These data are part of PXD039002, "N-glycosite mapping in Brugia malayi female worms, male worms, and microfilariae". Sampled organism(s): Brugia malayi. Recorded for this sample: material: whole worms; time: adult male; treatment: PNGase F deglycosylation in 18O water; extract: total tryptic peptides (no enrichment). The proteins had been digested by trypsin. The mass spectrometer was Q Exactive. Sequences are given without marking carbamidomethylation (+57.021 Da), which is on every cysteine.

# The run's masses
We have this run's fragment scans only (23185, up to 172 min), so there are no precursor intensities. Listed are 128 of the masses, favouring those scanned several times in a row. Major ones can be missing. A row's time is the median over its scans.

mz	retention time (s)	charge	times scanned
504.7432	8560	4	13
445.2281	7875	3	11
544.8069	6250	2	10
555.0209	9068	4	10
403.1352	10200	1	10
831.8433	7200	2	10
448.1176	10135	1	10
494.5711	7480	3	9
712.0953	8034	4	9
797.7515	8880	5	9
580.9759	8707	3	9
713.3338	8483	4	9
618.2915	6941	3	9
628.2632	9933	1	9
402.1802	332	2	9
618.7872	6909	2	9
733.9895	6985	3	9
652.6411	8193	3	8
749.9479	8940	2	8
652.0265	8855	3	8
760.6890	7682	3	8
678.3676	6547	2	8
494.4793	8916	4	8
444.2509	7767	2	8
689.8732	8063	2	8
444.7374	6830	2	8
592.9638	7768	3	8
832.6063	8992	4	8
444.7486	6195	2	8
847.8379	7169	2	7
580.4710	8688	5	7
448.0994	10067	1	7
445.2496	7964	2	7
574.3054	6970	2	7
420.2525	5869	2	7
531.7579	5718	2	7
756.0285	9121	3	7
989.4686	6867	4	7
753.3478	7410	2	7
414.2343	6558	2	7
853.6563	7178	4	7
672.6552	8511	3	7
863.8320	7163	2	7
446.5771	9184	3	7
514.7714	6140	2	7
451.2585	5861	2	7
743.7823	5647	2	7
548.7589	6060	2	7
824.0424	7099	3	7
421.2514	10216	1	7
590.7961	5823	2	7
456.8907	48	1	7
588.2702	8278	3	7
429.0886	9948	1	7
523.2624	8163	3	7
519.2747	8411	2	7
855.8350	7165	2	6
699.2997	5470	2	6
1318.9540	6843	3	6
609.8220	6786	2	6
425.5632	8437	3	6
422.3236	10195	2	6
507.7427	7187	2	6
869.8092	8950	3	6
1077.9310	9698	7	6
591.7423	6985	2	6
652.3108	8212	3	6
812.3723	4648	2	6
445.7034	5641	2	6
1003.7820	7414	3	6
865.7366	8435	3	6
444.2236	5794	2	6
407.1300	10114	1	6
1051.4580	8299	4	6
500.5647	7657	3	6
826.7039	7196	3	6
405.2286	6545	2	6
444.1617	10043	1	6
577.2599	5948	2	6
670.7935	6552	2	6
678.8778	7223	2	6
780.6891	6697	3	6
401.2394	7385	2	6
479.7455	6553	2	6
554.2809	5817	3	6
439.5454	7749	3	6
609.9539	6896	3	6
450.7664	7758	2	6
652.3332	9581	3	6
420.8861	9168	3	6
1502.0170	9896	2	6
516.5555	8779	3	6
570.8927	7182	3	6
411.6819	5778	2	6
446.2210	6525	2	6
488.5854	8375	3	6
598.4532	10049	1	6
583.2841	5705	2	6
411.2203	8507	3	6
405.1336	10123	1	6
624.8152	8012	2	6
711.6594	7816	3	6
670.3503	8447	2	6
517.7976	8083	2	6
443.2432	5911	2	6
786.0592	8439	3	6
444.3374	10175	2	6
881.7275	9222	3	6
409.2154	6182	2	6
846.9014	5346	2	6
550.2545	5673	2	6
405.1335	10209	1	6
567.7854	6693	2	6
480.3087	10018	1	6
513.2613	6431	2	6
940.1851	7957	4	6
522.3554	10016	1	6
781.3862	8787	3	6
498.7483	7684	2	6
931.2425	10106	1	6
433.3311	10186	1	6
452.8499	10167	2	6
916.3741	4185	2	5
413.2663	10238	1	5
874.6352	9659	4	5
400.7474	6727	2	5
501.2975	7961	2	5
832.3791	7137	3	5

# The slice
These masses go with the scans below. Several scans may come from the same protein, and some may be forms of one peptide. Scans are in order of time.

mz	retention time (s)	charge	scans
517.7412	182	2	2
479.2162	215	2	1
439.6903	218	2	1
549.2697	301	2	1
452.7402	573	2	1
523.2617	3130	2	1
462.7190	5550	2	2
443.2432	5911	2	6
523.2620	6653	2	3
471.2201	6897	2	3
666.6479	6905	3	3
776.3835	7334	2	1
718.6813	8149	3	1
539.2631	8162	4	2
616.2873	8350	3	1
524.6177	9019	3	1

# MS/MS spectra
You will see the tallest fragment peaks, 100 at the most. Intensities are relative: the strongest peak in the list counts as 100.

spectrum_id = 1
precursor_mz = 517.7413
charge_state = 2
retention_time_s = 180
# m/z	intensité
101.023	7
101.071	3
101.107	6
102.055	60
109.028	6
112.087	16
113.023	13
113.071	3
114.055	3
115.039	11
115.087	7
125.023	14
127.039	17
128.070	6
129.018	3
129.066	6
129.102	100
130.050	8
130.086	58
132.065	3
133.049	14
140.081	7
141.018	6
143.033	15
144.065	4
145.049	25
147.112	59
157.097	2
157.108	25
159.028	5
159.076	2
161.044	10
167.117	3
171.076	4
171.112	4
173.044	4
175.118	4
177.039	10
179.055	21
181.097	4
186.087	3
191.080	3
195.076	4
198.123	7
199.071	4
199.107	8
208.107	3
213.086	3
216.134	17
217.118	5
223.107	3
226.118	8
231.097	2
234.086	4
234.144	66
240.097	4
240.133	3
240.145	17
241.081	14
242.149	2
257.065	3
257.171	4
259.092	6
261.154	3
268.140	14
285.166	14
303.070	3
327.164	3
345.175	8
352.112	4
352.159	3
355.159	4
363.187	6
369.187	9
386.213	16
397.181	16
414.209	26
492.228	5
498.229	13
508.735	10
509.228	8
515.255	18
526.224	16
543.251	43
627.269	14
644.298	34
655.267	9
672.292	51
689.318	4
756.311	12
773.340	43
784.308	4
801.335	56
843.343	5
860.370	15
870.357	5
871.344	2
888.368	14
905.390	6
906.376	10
What each peak is:
101.071	imm. Q
101.107	imm. K
102.055	imm. E
112.087	imm. R-NH3
129.102	y1-H2O
130.086	y1-NH3
147.112	y1
216.134	y2-H2O
217.118	y2-NH3
231.097	internal-EE-CO
234.144	y2
241.081	internal-EE-H2O
257.171	a2
259.092	internal-EE
268.140	b2-NH3
285.166	b2
345.175	y3-H2O
363.187	y3
386.213	a3
397.181	b3-NH3
414.209	b3
492.228	y4
508.735	precursor-H2O++
509.228	precursor-NH3++
515.255	a4
526.224	b4-NH3
543.251	b4
644.298	a5
655.267	b5-NH3
672.292	b5
773.340	a6
784.308	b6-NH3
801.335	b6
860.370	a7
870.357	b7-H2O
871.344	b7-NH3
888.368	b7
Best hit: RQEEEESK
Estimated confidence: 99%

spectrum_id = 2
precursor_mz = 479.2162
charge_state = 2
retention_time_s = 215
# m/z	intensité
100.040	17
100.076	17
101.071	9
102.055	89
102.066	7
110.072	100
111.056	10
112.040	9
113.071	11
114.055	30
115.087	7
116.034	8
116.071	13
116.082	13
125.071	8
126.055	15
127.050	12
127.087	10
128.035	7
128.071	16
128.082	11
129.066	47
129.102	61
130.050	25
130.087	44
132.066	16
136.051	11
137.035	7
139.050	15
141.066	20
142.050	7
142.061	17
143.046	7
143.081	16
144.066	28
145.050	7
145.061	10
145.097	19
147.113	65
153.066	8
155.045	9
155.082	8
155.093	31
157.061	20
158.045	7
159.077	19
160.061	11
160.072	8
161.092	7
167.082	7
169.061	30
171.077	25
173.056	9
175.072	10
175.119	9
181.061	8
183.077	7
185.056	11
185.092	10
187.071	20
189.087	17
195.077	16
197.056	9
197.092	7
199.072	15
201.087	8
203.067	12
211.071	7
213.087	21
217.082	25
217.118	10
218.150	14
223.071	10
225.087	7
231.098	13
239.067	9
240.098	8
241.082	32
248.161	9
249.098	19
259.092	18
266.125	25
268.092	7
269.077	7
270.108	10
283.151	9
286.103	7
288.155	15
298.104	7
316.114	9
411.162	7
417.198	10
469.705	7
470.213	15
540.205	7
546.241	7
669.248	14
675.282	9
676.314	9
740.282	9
What each peak is: -
Best hit: unidentified

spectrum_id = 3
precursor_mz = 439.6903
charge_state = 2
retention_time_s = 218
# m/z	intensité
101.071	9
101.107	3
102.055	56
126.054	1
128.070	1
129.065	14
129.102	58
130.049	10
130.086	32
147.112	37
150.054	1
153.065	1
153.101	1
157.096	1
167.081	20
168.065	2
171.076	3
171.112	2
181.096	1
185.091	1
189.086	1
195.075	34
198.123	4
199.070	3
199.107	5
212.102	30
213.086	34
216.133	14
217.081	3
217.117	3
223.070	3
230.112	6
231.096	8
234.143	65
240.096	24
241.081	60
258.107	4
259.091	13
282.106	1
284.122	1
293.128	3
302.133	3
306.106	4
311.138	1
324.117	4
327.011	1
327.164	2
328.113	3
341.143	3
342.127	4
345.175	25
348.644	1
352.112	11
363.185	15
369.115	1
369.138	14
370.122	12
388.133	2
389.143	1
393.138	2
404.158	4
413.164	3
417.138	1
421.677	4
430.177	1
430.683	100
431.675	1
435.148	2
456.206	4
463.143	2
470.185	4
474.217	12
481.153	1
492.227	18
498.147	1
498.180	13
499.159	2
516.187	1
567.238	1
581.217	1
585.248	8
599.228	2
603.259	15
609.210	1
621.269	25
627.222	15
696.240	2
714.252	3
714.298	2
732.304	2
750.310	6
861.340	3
Relative to scan 1, this peptide measures about 156.10 Da lighter. Recurring here: scan 1's y1, y2, y3 and y4. Shifted by that mass: that scan's b3 to 258.107 (b2 here), b5 to 516.187 (b4 here).
What each peak is:
101.071	a1
101.107	imm. K
102.055	imm. E
129.102	y1-H2O
130.086	y1-NH3
147.112	y1
189.086	internal-ES-CO
199.070	internal-ES-H2O
216.133	y2-H2O
217.081	internal-ES
217.117	y2-NH3
230.112	a2
231.096	internal-EE-CO
234.143	y2
240.096	b2-H2O
241.081	b2-NH3
258.107	b2
259.091	internal-EE
302.133	y5-H2O++
311.138	y5++
345.175	y3-H2O
363.185	y3
369.138	b3-H2O
370.122	b3-NH3
388.133	internal-EEE
430.683	precursor-H2O++
474.217	y4-H2O
492.227	y4
498.180	b4-H2O
499.159	b4-NH3
516.187	b4
603.259	y5-H2O
621.269	y5
627.222	b5-H2O
714.252	b6-H2O
732.304	y6-H2O
750.310	y6
Best hit: QEEEESK
Estimated confidence: 99%

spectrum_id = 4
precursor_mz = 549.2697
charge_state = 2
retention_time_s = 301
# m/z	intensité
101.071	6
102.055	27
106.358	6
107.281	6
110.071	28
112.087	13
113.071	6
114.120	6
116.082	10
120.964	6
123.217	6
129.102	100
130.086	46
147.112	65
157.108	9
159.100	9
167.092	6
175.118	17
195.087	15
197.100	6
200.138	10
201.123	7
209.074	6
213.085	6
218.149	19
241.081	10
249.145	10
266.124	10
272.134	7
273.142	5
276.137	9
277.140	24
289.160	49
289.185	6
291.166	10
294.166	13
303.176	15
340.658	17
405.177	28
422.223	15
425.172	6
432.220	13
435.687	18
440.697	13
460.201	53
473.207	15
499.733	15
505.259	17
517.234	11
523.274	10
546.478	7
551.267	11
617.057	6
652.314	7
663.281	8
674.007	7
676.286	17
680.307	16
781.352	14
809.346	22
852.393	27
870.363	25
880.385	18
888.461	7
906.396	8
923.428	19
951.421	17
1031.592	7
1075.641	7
What each peak is:
101.071	imm. Q
102.055	imm. E
110.071	imm. H
112.087	imm. R-NH3
129.102	y1-H2O
130.086	y1-NH3
147.112	y1
200.138	y2-H2O
201.123	y2-NH3
218.149	y2
276.137	b4++
277.140	b2-NH3
289.185	y3
294.166	b2
340.658	b5++
405.177	b6++
422.223	b3
440.697	b7++
523.274	a4
551.267	b4
652.314	a5
663.281	b5-NH3
680.307	b5
781.352	a6
809.346	b6
852.393	a7
880.385	b7
923.428	a8
951.421	b8
Best hit: RHQEEEAAK
Estimated confidence: 99%

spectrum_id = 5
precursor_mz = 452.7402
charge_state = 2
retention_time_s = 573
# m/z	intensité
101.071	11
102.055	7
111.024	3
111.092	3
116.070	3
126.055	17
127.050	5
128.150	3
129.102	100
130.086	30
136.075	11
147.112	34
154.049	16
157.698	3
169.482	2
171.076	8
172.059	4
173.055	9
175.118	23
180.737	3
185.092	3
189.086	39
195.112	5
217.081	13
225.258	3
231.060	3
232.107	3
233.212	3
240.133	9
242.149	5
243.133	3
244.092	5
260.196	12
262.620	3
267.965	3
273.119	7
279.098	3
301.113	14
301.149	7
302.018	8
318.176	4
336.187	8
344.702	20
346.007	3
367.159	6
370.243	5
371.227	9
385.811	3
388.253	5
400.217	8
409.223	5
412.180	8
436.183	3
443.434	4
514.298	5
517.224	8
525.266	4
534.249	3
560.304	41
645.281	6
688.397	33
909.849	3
What each peak is:
101.071	imm. Q
102.055	imm. E
129.102	y1-H2O
130.086	y1-NH3
147.112	y1
173.055	internal-GD
189.086	a2
217.081	b2
242.149	internal-QL
244.092	internal-DQ
260.196	y2
301.113	internal-GDQ
301.149	internal-KGD
336.187	y6-NH3++
344.702	y6++
370.243	y3-H2O
371.227	y3-NH3
388.253	y3
400.217	y7-H2O++
409.223	y7++
517.224	b5
560.304	y5
645.281	b6
688.397	y6
Best hit: SEKGDQLK
Estimated confidence: 99%

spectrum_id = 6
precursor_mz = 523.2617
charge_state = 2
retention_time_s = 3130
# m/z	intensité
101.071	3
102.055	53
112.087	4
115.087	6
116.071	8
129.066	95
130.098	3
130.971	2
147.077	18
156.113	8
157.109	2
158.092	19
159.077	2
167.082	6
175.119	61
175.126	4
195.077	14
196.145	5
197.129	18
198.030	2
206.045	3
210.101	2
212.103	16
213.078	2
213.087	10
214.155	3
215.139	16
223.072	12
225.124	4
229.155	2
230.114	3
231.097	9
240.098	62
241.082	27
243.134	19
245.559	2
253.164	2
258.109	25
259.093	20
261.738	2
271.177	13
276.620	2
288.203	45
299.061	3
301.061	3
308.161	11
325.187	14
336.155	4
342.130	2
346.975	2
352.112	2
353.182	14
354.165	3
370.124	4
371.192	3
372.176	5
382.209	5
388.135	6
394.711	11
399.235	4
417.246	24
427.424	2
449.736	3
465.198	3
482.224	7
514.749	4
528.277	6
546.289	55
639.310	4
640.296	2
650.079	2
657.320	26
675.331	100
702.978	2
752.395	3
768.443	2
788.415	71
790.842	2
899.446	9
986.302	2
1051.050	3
What each peak is:
101.071	imm. Q
102.055	a1
112.087	imm. R-NH3
157.109	y1-H2O
158.092	y1-NH3
175.119	y1
215.139	internal-IE-CO
225.124	internal-IE-H2O
230.114	a2
231.097	internal-EE-CO
240.098	b2-H2O
241.082	b2-NH3
243.134	internal-IE
258.109	b2
259.093	internal-EE
271.177	y2-NH3
288.203	y2
353.182	b3-H2O
354.165	b3-NH3
370.124	internal-EEE-H2O
371.192	b3
372.176	internal-IEE
388.135	internal-EEE
394.711	y6++
399.235	y3-H2O
417.246	y3
449.736	y7-H2O++
482.224	b4-H2O
514.749	precursor-NH3++
528.277	y4-H2O
546.289	y4
657.320	y5-H2O
675.331	y5
788.415	y6
899.446	y7-NH3
Best hit: EQIEEELR
Estimated confidence: 99%

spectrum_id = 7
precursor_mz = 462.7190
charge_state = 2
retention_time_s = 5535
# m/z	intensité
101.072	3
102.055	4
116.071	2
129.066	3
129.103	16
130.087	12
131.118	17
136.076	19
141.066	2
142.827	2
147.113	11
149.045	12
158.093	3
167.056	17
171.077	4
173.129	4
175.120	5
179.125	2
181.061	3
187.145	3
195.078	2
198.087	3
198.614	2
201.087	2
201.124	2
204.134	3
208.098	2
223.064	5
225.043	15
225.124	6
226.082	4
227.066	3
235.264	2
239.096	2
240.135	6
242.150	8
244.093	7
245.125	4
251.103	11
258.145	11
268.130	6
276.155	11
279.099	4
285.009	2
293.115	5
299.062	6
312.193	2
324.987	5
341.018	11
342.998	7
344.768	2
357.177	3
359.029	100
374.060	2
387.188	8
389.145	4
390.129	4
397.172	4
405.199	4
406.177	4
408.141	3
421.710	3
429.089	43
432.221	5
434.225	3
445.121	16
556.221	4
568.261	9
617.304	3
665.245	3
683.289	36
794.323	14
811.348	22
What each peak is:
101.072	imm. Q
102.055	imm. E
129.103	y1-H2O
130.087	y1-NH3
136.076	imm. Y
147.113	y1
225.124	b2-NH3
242.150	b2
258.145	y2-H2O
276.155	y2
357.177	b3
387.188	y3-H2O
390.129	internal-DYE-H2O
397.172	y6-H2O++
405.199	y3
406.177	y6++
408.141	internal-DYE
568.261	y4
683.289	y5
794.323	y6-NH3
811.348	y6
Best hit: IQDYEEK
Estimated confidence: 99%

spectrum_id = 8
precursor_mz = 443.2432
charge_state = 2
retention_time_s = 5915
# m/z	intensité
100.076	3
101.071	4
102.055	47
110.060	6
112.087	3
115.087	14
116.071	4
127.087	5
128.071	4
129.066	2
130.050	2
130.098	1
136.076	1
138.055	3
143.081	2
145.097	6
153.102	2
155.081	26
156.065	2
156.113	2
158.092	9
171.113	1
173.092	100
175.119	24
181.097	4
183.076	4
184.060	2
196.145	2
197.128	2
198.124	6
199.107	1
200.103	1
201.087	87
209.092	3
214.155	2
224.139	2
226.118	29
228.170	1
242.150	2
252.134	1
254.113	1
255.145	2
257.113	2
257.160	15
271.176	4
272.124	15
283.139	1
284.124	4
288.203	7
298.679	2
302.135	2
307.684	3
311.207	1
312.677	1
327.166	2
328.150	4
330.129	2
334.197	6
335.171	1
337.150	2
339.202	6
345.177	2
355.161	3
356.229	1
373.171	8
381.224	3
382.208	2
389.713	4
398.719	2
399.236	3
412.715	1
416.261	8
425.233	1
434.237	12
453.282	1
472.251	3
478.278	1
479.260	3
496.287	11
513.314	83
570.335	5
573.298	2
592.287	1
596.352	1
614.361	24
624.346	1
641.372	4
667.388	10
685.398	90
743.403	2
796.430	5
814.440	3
What each peak is:
101.071	imm. Q
102.055	imm. E
112.087	imm. R-NH3
158.092	y1-NH3
171.113	internal-TP-CO
173.092	a2
175.119	y1
181.097	internal-TP-H2O
183.076	b2-H2O
198.124	internal-PQ-CO
199.107	internal-TP
201.087	b2
214.155	internal-QL-CO
226.118	internal-PQ
242.150	internal-QL
254.113	b3-H2O
257.160	y4++
271.176	y2-NH3
272.124	b3
284.124	internal-EAT-H2O
288.203	y2
298.679	y5-H2O++
302.135	internal-EAT
307.684	y5++
327.166	internal-TPQ
334.197	y6-H2O++
339.202	internal-PQL
345.177	a4
355.161	b4-H2O
373.171	b4
398.719	y7-H2O++
399.236	y3-NH3
416.261	y3
434.237	precursor-H2O++
496.287	y4-NH3
513.314	y4
596.352	y5-H2O
614.361	y5
667.388	y6-H2O
685.398	y6
796.430	y7-H2O
814.440	y7
Best hit: AEATPQLR
Estimated confidence: 99%

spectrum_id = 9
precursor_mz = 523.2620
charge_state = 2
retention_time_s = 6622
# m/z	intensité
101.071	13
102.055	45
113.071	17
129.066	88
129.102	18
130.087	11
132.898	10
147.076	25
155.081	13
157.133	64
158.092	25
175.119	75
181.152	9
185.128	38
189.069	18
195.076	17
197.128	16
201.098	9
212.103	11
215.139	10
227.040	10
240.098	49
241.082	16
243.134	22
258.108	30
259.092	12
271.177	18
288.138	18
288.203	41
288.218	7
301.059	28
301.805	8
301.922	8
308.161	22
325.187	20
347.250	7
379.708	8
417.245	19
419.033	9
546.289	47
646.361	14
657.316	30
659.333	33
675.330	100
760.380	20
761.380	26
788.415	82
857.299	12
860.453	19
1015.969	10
The same precursor as scan 6, but 58 min later. Shared peaks include that scan's b2, y1, y2, y3, y4, y5 and y6.
What each peak is:
101.071	imm. Q
102.055	a1
158.092	y1-NH3
175.119	y1
215.139	internal-IE-CO
240.098	b2-H2O
241.082	b2-NH3
243.134	internal-IE
258.108	b2
259.092	internal-EE
271.177	y2-NH3
288.203	y2
417.245	y3
546.289	y4
657.316	y5-H2O
675.330	y5
788.415	y6
Best hit: EQIEEELR
Estimated confidence: 99%

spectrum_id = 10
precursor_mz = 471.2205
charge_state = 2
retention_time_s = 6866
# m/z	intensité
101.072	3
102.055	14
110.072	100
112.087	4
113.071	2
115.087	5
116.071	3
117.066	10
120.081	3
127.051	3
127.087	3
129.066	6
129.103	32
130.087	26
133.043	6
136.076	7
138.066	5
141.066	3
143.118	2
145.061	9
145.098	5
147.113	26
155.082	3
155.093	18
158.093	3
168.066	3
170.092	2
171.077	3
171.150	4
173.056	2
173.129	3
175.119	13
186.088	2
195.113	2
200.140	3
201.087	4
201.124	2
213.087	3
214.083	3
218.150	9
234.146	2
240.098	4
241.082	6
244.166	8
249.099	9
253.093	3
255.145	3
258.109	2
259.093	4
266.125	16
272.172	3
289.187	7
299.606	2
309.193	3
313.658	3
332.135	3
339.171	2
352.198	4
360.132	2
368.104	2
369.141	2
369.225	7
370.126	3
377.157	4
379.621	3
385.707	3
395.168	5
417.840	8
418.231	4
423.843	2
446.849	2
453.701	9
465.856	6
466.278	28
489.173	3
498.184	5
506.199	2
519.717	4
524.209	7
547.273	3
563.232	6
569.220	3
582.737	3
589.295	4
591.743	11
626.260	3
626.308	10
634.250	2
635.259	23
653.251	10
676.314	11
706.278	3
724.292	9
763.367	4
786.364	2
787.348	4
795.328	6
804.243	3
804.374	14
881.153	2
Relative to scan 4, the neutral mass is about 156.10 Da lighter. The peaks in common include scan 4's y1, y2 and y3. Shifted by that mass: scan 4's b3 to 266.125 (b2 here), b4 to 395.168 (b3 here), b5 to 524.209 (b4 here), b6 to 653.251 (b5 here), b7 to 724.292 (b6 here).
What each peak is:
101.072	imm. Q
102.055	imm. E
110.072	imm. H
129.103	y1-H2O
130.087	y1-NH3
147.113	y1
200.140	y2-H2O
201.087	internal-EA
201.124	y2-NH3
218.150	y2
240.098	internal-QE-H2O
241.082	internal-EE-H2O
249.099	b2-NH3
258.109	internal-QE
259.093	internal-EE
266.125	b2
289.187	y3
377.157	b3-H2O
395.168	b3
418.231	y4
506.199	b4-H2O
524.209	b4
547.273	y5
653.251	b5
676.314	y6
706.278	b6-H2O
724.292	b6
786.364	y7-H2O
787.348	y7-NH3
795.328	b7
804.374	y7
Best hit: HQEEEAAK
Estimated confidence: 99%
Probable second peptide in the scan: GSSGSCDHCPPPR, charge 3, m/z 471.86; its peaks: b2 145.061, y1 175.119, y2 272.172, y3 369.225, y4 466.278, y5 626.308, y6 763.367

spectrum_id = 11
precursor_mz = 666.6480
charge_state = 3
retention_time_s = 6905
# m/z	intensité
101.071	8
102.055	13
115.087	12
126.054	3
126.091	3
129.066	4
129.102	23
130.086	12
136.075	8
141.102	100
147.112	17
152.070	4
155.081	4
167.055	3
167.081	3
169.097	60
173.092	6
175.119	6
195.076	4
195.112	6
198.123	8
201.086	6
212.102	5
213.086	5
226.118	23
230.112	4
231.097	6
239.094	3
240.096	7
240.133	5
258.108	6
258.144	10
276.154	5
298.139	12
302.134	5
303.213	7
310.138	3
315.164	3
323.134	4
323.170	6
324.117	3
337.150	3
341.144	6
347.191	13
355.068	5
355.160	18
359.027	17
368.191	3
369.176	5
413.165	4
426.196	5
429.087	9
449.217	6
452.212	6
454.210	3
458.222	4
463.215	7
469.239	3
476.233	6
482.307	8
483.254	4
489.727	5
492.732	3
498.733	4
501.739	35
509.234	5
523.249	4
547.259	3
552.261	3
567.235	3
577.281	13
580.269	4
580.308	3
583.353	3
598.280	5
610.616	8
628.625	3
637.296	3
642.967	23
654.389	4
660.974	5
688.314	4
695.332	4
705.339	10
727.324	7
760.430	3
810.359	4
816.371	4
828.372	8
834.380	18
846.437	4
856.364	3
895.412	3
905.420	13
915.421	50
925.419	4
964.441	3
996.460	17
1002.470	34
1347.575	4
What each peak is:
101.071	imm. Q
102.055	imm. E
129.102	y1-H2O
130.086	y1-NH3
141.102	a2
147.112	y1
169.097	b2
173.092	internal-AE-CO
195.112	internal-PP
198.123	internal-PQ-CO
201.086	internal-AE
212.102	internal-QT-H2O
213.086	internal-ET-H2O
226.118	internal-PQ
230.112	internal-QT
231.097	internal-ET
240.096	internal-QE-H2O
258.108	internal-QE
258.144	y2-H2O
276.154	y2
298.139	internal-PAE
302.134	internal-TEA
323.170	internal-PPQ
337.150	internal-PQE-H2O
347.191	y3
355.160	internal-PQE
426.196	internal-PAEQ
452.212	internal-PPQE
458.222	y4-H2O
476.233	y4
483.254	internal-PQEK
489.727	b9-H2O++
492.732	y9-H2O++
498.733	b9++
501.739	y9++
523.249	b5
547.259	b10++
552.261	y10++
577.281	y5
580.308	internal-PPQEK
598.280	internal-PQEKD
610.616	y16+++
642.967	y17+++
660.974	precursor-NH3+++
688.314	y6-NH3
695.332	internal-PPQEKD
705.339	y6
727.324	internal-PQEKDE
816.371	y7-H2O
834.380	y7
895.412	b8
905.420	y8
915.421	y16++
996.460	b9
1002.470	y9
1347.575	y12
Best hit: APPQEKDETPAEQTEAEK
Estimated confidence: 99%

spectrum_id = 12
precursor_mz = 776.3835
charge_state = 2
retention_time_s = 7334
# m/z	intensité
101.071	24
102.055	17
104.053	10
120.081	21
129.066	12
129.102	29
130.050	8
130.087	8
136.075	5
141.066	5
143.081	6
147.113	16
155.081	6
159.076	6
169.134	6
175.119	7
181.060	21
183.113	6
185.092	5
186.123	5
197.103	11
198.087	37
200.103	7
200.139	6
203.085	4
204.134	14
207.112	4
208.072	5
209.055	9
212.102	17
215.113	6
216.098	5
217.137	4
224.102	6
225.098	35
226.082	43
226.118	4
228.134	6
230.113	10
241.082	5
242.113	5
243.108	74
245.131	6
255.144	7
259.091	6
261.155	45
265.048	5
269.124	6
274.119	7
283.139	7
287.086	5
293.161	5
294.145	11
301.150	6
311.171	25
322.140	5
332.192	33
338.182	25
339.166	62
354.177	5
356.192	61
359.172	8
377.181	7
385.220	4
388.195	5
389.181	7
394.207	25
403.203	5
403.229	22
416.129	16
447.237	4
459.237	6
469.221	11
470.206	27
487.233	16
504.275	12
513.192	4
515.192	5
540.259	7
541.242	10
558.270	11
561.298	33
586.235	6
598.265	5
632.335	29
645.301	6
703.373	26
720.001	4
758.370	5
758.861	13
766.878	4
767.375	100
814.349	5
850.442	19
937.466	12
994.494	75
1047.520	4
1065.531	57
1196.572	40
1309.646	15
What each peak is:
101.071	a1
104.053	imm. M
120.081	imm. F
129.066	internal-AG
129.102	y1-H2O
130.087	y1-NH3
141.066	internal-GT-H2O
143.081	internal-AA
147.113	y1
159.076	internal-GT
186.123	y2-H2O
198.087	internal-AGS-H2O
200.103	internal-AAG
200.139	internal-NL-CO
203.085	internal-MA
204.134	y2
212.102	internal-AGT-H2O
215.113	a2
216.098	internal-AGS
217.137	internal-LM-CO
225.098	b2-H2O
226.082	b2-NH3
228.134	internal-NL
230.113	internal-AGT
243.108	b2
245.131	internal-LM
261.155	y3
301.150	internal-AAGT
332.192	y4
338.182	b3-H2O
339.166	b3-NH3
356.192	b3
359.172	internal-NLM
377.181	internal-SFAA
403.229	y5
459.237	a4
469.221	b4-H2O
470.206	b4-NH3
487.233	b4
504.275	y6
540.259	b5-H2O
541.242	b5-NH3
558.270	b5
561.298	y7
598.265	b6-NH3
632.335	y8
703.373	y9
767.375	precursor-H2O++
850.442	y10
937.466	y11
994.494	y12
1047.520	y13-H2O
1065.531	y13
1196.572	y14
1309.646	y15
Best hit: QNLMAGSFAAGTAAGGK
Estimated confidence: 99%

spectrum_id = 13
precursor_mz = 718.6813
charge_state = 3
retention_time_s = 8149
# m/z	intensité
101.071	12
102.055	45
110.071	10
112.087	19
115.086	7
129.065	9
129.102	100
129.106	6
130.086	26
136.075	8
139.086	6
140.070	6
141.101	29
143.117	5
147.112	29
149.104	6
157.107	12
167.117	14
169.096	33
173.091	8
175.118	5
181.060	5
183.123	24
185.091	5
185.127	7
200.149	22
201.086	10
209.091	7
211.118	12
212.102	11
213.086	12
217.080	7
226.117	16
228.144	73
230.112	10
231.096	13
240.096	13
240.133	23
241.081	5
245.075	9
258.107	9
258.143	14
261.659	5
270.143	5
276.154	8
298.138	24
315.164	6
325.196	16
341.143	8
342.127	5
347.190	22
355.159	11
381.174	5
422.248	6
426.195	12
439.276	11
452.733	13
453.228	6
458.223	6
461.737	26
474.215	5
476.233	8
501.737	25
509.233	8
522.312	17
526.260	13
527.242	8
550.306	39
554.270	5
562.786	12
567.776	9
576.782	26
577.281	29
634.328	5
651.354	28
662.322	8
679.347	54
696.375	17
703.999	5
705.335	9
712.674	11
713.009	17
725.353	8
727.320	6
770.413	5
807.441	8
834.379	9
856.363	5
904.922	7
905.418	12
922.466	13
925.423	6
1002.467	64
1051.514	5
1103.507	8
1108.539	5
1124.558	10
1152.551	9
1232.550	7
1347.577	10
Against scan 11, this peptide measures about 156.10 Da heavier. Shared peaks include that scan's y4, y5, y6, y7, y8, y9, y9++ and y12. Moved by the same mass, divided by the ion's charge: that scan's b2 to 325.196 (b3 here), b5 to 679.347 (b6 here), b8 to 1051.514 (b9 here), b9 to 1152.551 (b10 here), b9++ to 576.782 (b10++ here).
What each peak is:
101.071	imm. Q
102.055	imm. E
112.087	imm. R-NH3
129.102	y1-H2O
130.086	y1-NH3
141.101	internal-AP-CO
147.112	y1
169.096	internal-AP
173.091	internal-AE-CO
200.149	a2
201.086	internal-AE
211.118	b2-NH3
212.102	internal-QT-H2O
213.086	internal-ET-H2O
217.080	internal-DE-CO
226.117	internal-PQ
228.144	b2
230.112	internal-QT
231.096	internal-ET
240.096	internal-QE-H2O
245.075	internal-DE
258.107	internal-QE
258.143	y2-H2O
270.143	internal-TPA
276.154	y2
298.138	internal-PAE
325.196	b3
347.190	y3
355.159	internal-PQE
422.248	b4
426.195	internal-PAEQ
452.733	b8-H2O++
453.228	b8-NH3++
458.223	y4-H2O
461.737	b8++
474.215	internal-KDET
476.233	y4
501.737	y9++
522.312	a5
526.260	b9++
527.242	internal-PAEQT
550.306	b5
567.776	b10-H2O++
576.782	b10++
577.281	y5
651.354	a6
662.322	b6-NH3
679.347	b6
705.335	y6
712.674	precursor-H2O+++
713.009	precursor-NH3+++
725.353	b13++
727.320	internal-PQEKDE
807.441	b7
834.379	y7
905.418	y8
922.466	b8
1002.467	y9
1051.514	b9
1103.507	y10
1124.558	a10
1152.551	b10
1232.550	y11
1347.577	y12
Best hit: RAPPQEKDETPAEQTEAEK
Estimated confidence: 99%

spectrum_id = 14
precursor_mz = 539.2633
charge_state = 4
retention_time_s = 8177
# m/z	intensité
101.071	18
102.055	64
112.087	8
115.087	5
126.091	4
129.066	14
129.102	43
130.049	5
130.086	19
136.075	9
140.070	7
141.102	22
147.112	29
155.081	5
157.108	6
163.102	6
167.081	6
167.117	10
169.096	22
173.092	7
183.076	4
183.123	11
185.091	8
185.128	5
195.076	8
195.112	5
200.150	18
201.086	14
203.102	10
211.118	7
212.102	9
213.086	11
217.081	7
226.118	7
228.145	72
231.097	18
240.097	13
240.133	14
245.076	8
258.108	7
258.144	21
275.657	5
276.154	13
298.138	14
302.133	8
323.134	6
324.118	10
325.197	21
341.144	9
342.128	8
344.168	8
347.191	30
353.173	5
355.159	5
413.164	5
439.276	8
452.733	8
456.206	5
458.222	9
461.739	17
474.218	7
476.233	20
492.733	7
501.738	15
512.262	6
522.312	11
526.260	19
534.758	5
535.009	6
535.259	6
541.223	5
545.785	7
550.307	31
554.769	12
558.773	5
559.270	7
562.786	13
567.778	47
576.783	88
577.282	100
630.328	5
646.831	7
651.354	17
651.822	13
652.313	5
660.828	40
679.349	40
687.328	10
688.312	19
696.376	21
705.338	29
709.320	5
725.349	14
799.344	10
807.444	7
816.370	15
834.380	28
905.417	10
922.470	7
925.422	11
The same neutral mass as scan 13, at another charge and at about the same time. Recurring here: scan 13's y2, y3, y4, y5, y6, y7, y8 and y9++.
What each peak is:
101.071	imm. Q
102.055	imm. E
112.087	imm. R-NH3
129.102	y1-H2O
130.086	y1-NH3
141.102	internal-AP-CO
147.112	y1
163.102	b3++
167.117	internal-PP-CO
169.096	internal-AP
173.092	internal-AE-CO
183.076	internal-AE-H2O
195.112	internal-PP
200.150	a2
201.086	internal-AE
203.102	internal-ET-CO
211.118	b2-NH3
213.086	internal-ET-H2O
217.081	internal-DE-CO
226.118	internal-PQ
228.145	b2
231.097	internal-ET
240.097	internal-QE-H2O
245.076	internal-DE
258.108	internal-QE
258.144	y2-H2O
275.657	b5++
276.154	y2
298.138	internal-PAE
302.133	internal-TEA
325.197	b3
344.168	y6-H2O++
347.191	y3
353.173	y6++
355.159	internal-PQE
452.733	b8-H2O++
458.222	y4-H2O
461.739	b8++
474.218	internal-KDET
476.233	y4
492.733	y9-H2O++
501.738	y9++
522.312	a5
526.260	b9++
534.758	precursor-H2O++++
535.009	precursor-NH3++++
535.259	precursor-NH3++++ isotope
550.307	b5
559.270	y5-H2O
567.778	b10-H2O++
576.783	b10++
577.282	y5
651.354	a6
651.822	b12-H2O++
652.313	b12-NH3++
660.828	b12++
679.349	b6
687.328	y6-H2O
688.312	y6-NH3
705.338	y6
725.349	b13++
807.444	b7
816.370	y7-H2O
834.380	y7
905.417	y8
922.470	b8
Best hit: RAPPQEKDETPAEQTEAEK
Estimated confidence: 99%

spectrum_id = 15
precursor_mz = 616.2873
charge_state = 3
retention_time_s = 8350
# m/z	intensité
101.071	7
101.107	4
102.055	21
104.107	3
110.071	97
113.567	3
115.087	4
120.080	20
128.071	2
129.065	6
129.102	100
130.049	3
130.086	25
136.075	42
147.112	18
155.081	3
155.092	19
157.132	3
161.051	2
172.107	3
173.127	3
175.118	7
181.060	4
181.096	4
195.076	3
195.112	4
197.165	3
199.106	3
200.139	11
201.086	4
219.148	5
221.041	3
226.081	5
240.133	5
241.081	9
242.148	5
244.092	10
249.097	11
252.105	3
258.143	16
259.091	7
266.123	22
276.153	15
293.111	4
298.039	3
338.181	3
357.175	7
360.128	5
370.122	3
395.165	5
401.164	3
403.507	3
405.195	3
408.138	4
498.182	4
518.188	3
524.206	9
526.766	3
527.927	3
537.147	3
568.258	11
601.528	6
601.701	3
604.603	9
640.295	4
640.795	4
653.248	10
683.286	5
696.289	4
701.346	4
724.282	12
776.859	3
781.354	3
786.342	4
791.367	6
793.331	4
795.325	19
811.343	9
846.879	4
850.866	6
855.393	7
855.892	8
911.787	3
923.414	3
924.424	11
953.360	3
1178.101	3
Against scan 10, the neutral mass is about 905.41 Da heavier. Shared peaks include scan 10's b2, b3, b4, b5, b6, b7 and y1.
What each peak is:
101.071	imm. Q
101.107	imm. K
102.055	imm. E
110.071	imm. H
129.102	y1-H2O
130.086	y1-NH3
136.075	imm. Y
147.112	y1
200.139	internal-AK
201.086	internal-EA
241.081	internal-EE-H2O
242.148	internal-IQ
244.092	internal-QD
249.097	b2-NH3
258.143	y2-H2O
259.091	internal-EE
266.123	b2
276.153	y2
293.111	internal-YE
357.175	internal-IQD
395.165	b3
401.164	internal-EEAA
405.195	y3
408.138	internal-DYE
524.206	b4
526.766	y8++
568.258	y4
640.295	b11++
640.795	b11++ isotope
653.248	b5
683.286	y5
696.289	a6
724.282	b6
786.342	b13++
791.367	y13++
793.331	y6-H2O
795.325	b7
811.343	y6
846.879	y14-NH3++
850.866	b14++
855.393	y14++
855.892	y14++ isotope
923.414	b8
924.424	y7
Best hit: HQEEEAAKIQDYEEK
Estimated confidence: 99%

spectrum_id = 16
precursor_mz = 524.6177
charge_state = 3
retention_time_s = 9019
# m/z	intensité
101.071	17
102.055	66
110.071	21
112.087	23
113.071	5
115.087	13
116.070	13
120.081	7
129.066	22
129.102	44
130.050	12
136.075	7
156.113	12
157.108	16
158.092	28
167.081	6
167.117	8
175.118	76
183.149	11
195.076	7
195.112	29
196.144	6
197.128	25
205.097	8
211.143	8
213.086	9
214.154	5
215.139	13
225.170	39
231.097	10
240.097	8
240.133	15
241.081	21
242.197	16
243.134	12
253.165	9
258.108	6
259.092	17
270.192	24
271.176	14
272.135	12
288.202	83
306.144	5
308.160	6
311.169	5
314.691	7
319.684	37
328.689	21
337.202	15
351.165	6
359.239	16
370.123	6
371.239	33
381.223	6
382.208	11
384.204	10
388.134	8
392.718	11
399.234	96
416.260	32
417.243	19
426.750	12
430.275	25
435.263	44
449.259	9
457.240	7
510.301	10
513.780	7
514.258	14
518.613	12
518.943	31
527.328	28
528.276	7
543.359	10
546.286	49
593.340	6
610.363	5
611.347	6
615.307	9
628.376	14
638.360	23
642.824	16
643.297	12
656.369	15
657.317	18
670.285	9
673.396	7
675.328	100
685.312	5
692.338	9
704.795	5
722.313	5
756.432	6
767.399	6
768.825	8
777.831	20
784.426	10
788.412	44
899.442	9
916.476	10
Relative to scan 9, the neutral mass is about 526.32 Da heavier. Recurring here: scan 9's y1, y2, y3, y4, y5 and y6. Shifted by that mass: that scan's b2 to 784.426 (b6 here).
What each peak is:
101.071	imm. Q
102.055	imm. E
112.087	imm. R-NH3
157.108	y1-H2O
158.092	y1-NH3
175.118	y1
215.139	internal-IE-CO
231.097	internal-EE-CO
240.097	internal-EQ-H2O
241.081	internal-EE-H2O
242.197	a2
243.134	internal-IE
253.165	b2-NH3
258.108	internal-EQ
259.092	internal-EE
270.192	b2
271.176	y2-NH3
288.202	y2
319.684	b5-H2O++
328.689	b5++
370.123	internal-EEE-H2O
371.239	a3
381.223	b3-H2O
382.208	b3-NH3
384.204	b6-NH3++
388.134	internal-EEE
392.718	b6++
399.234	b3
417.243	y3
449.259	b7++
510.301	b4-NH3
513.780	b8++
514.258	y8-H2O++
518.613	precursor-H2O+++
518.943	precursor-NH3+++
527.328	b4
528.276	y4-H2O
546.286	y4
628.376	a5
638.360	b5-H2O
642.824	b10++
656.369	b5
657.317	y5-H2O
675.328	y5
756.432	a6
767.399	b6-NH3
784.426	b6
788.412	y6
899.442	y7-NH3
916.476	y7
Best hit: RIEKEQIEEELR
Estimated confidence: 99%

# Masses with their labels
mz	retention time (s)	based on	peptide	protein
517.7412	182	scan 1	RQEEEESK	bma-tnt-2.1
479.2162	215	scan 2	not assigned	-
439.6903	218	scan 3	QEEEESK	bma-tnt-2.1
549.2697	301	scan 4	RHQEEEAAK	bma-tnt-2.1
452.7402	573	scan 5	SEKGDQLK	bma-tnt-2.1
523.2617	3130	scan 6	EQIEEELR	bma-tnt-2.1
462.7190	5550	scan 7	IQDYEEK	bma-tnt-2.1
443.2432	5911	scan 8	AEATPQLR	bma-tnt-2.1
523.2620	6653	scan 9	EQIEEELR	bma-tnt-2.1
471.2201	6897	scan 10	HQEEEAAK	bma-tnt-2.1
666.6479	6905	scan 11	APPQEKDETPAEQTEAEK	bma-tnt-2.1
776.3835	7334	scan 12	QNLMAGSFAAGTAAGGK	bma-tnt-2.1
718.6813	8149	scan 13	RAPPQEKDETPAEQTEAEK	bma-tnt-2.1
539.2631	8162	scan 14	RAPPQEKDETPAEQTEAEK	bma-tnt-2.1
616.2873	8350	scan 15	HQEEEAAKIQDYEEK	bma-tnt-2.1
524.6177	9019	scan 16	RIEKEQIEEELR	bma-tnt-2.1

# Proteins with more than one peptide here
- Scans 1, 3, 4, 5, 6, 7, 8, 9, 10, 11, 12, 13, 14, 15 and 16: 13 peptides of Bm4284, isoform b (bma-tnt-2.1, A0A0H5S7W2). These scans cover residues 45-71, 79-94, 96-107, 139-146, 164-180 and 187-194 of its 448 residues.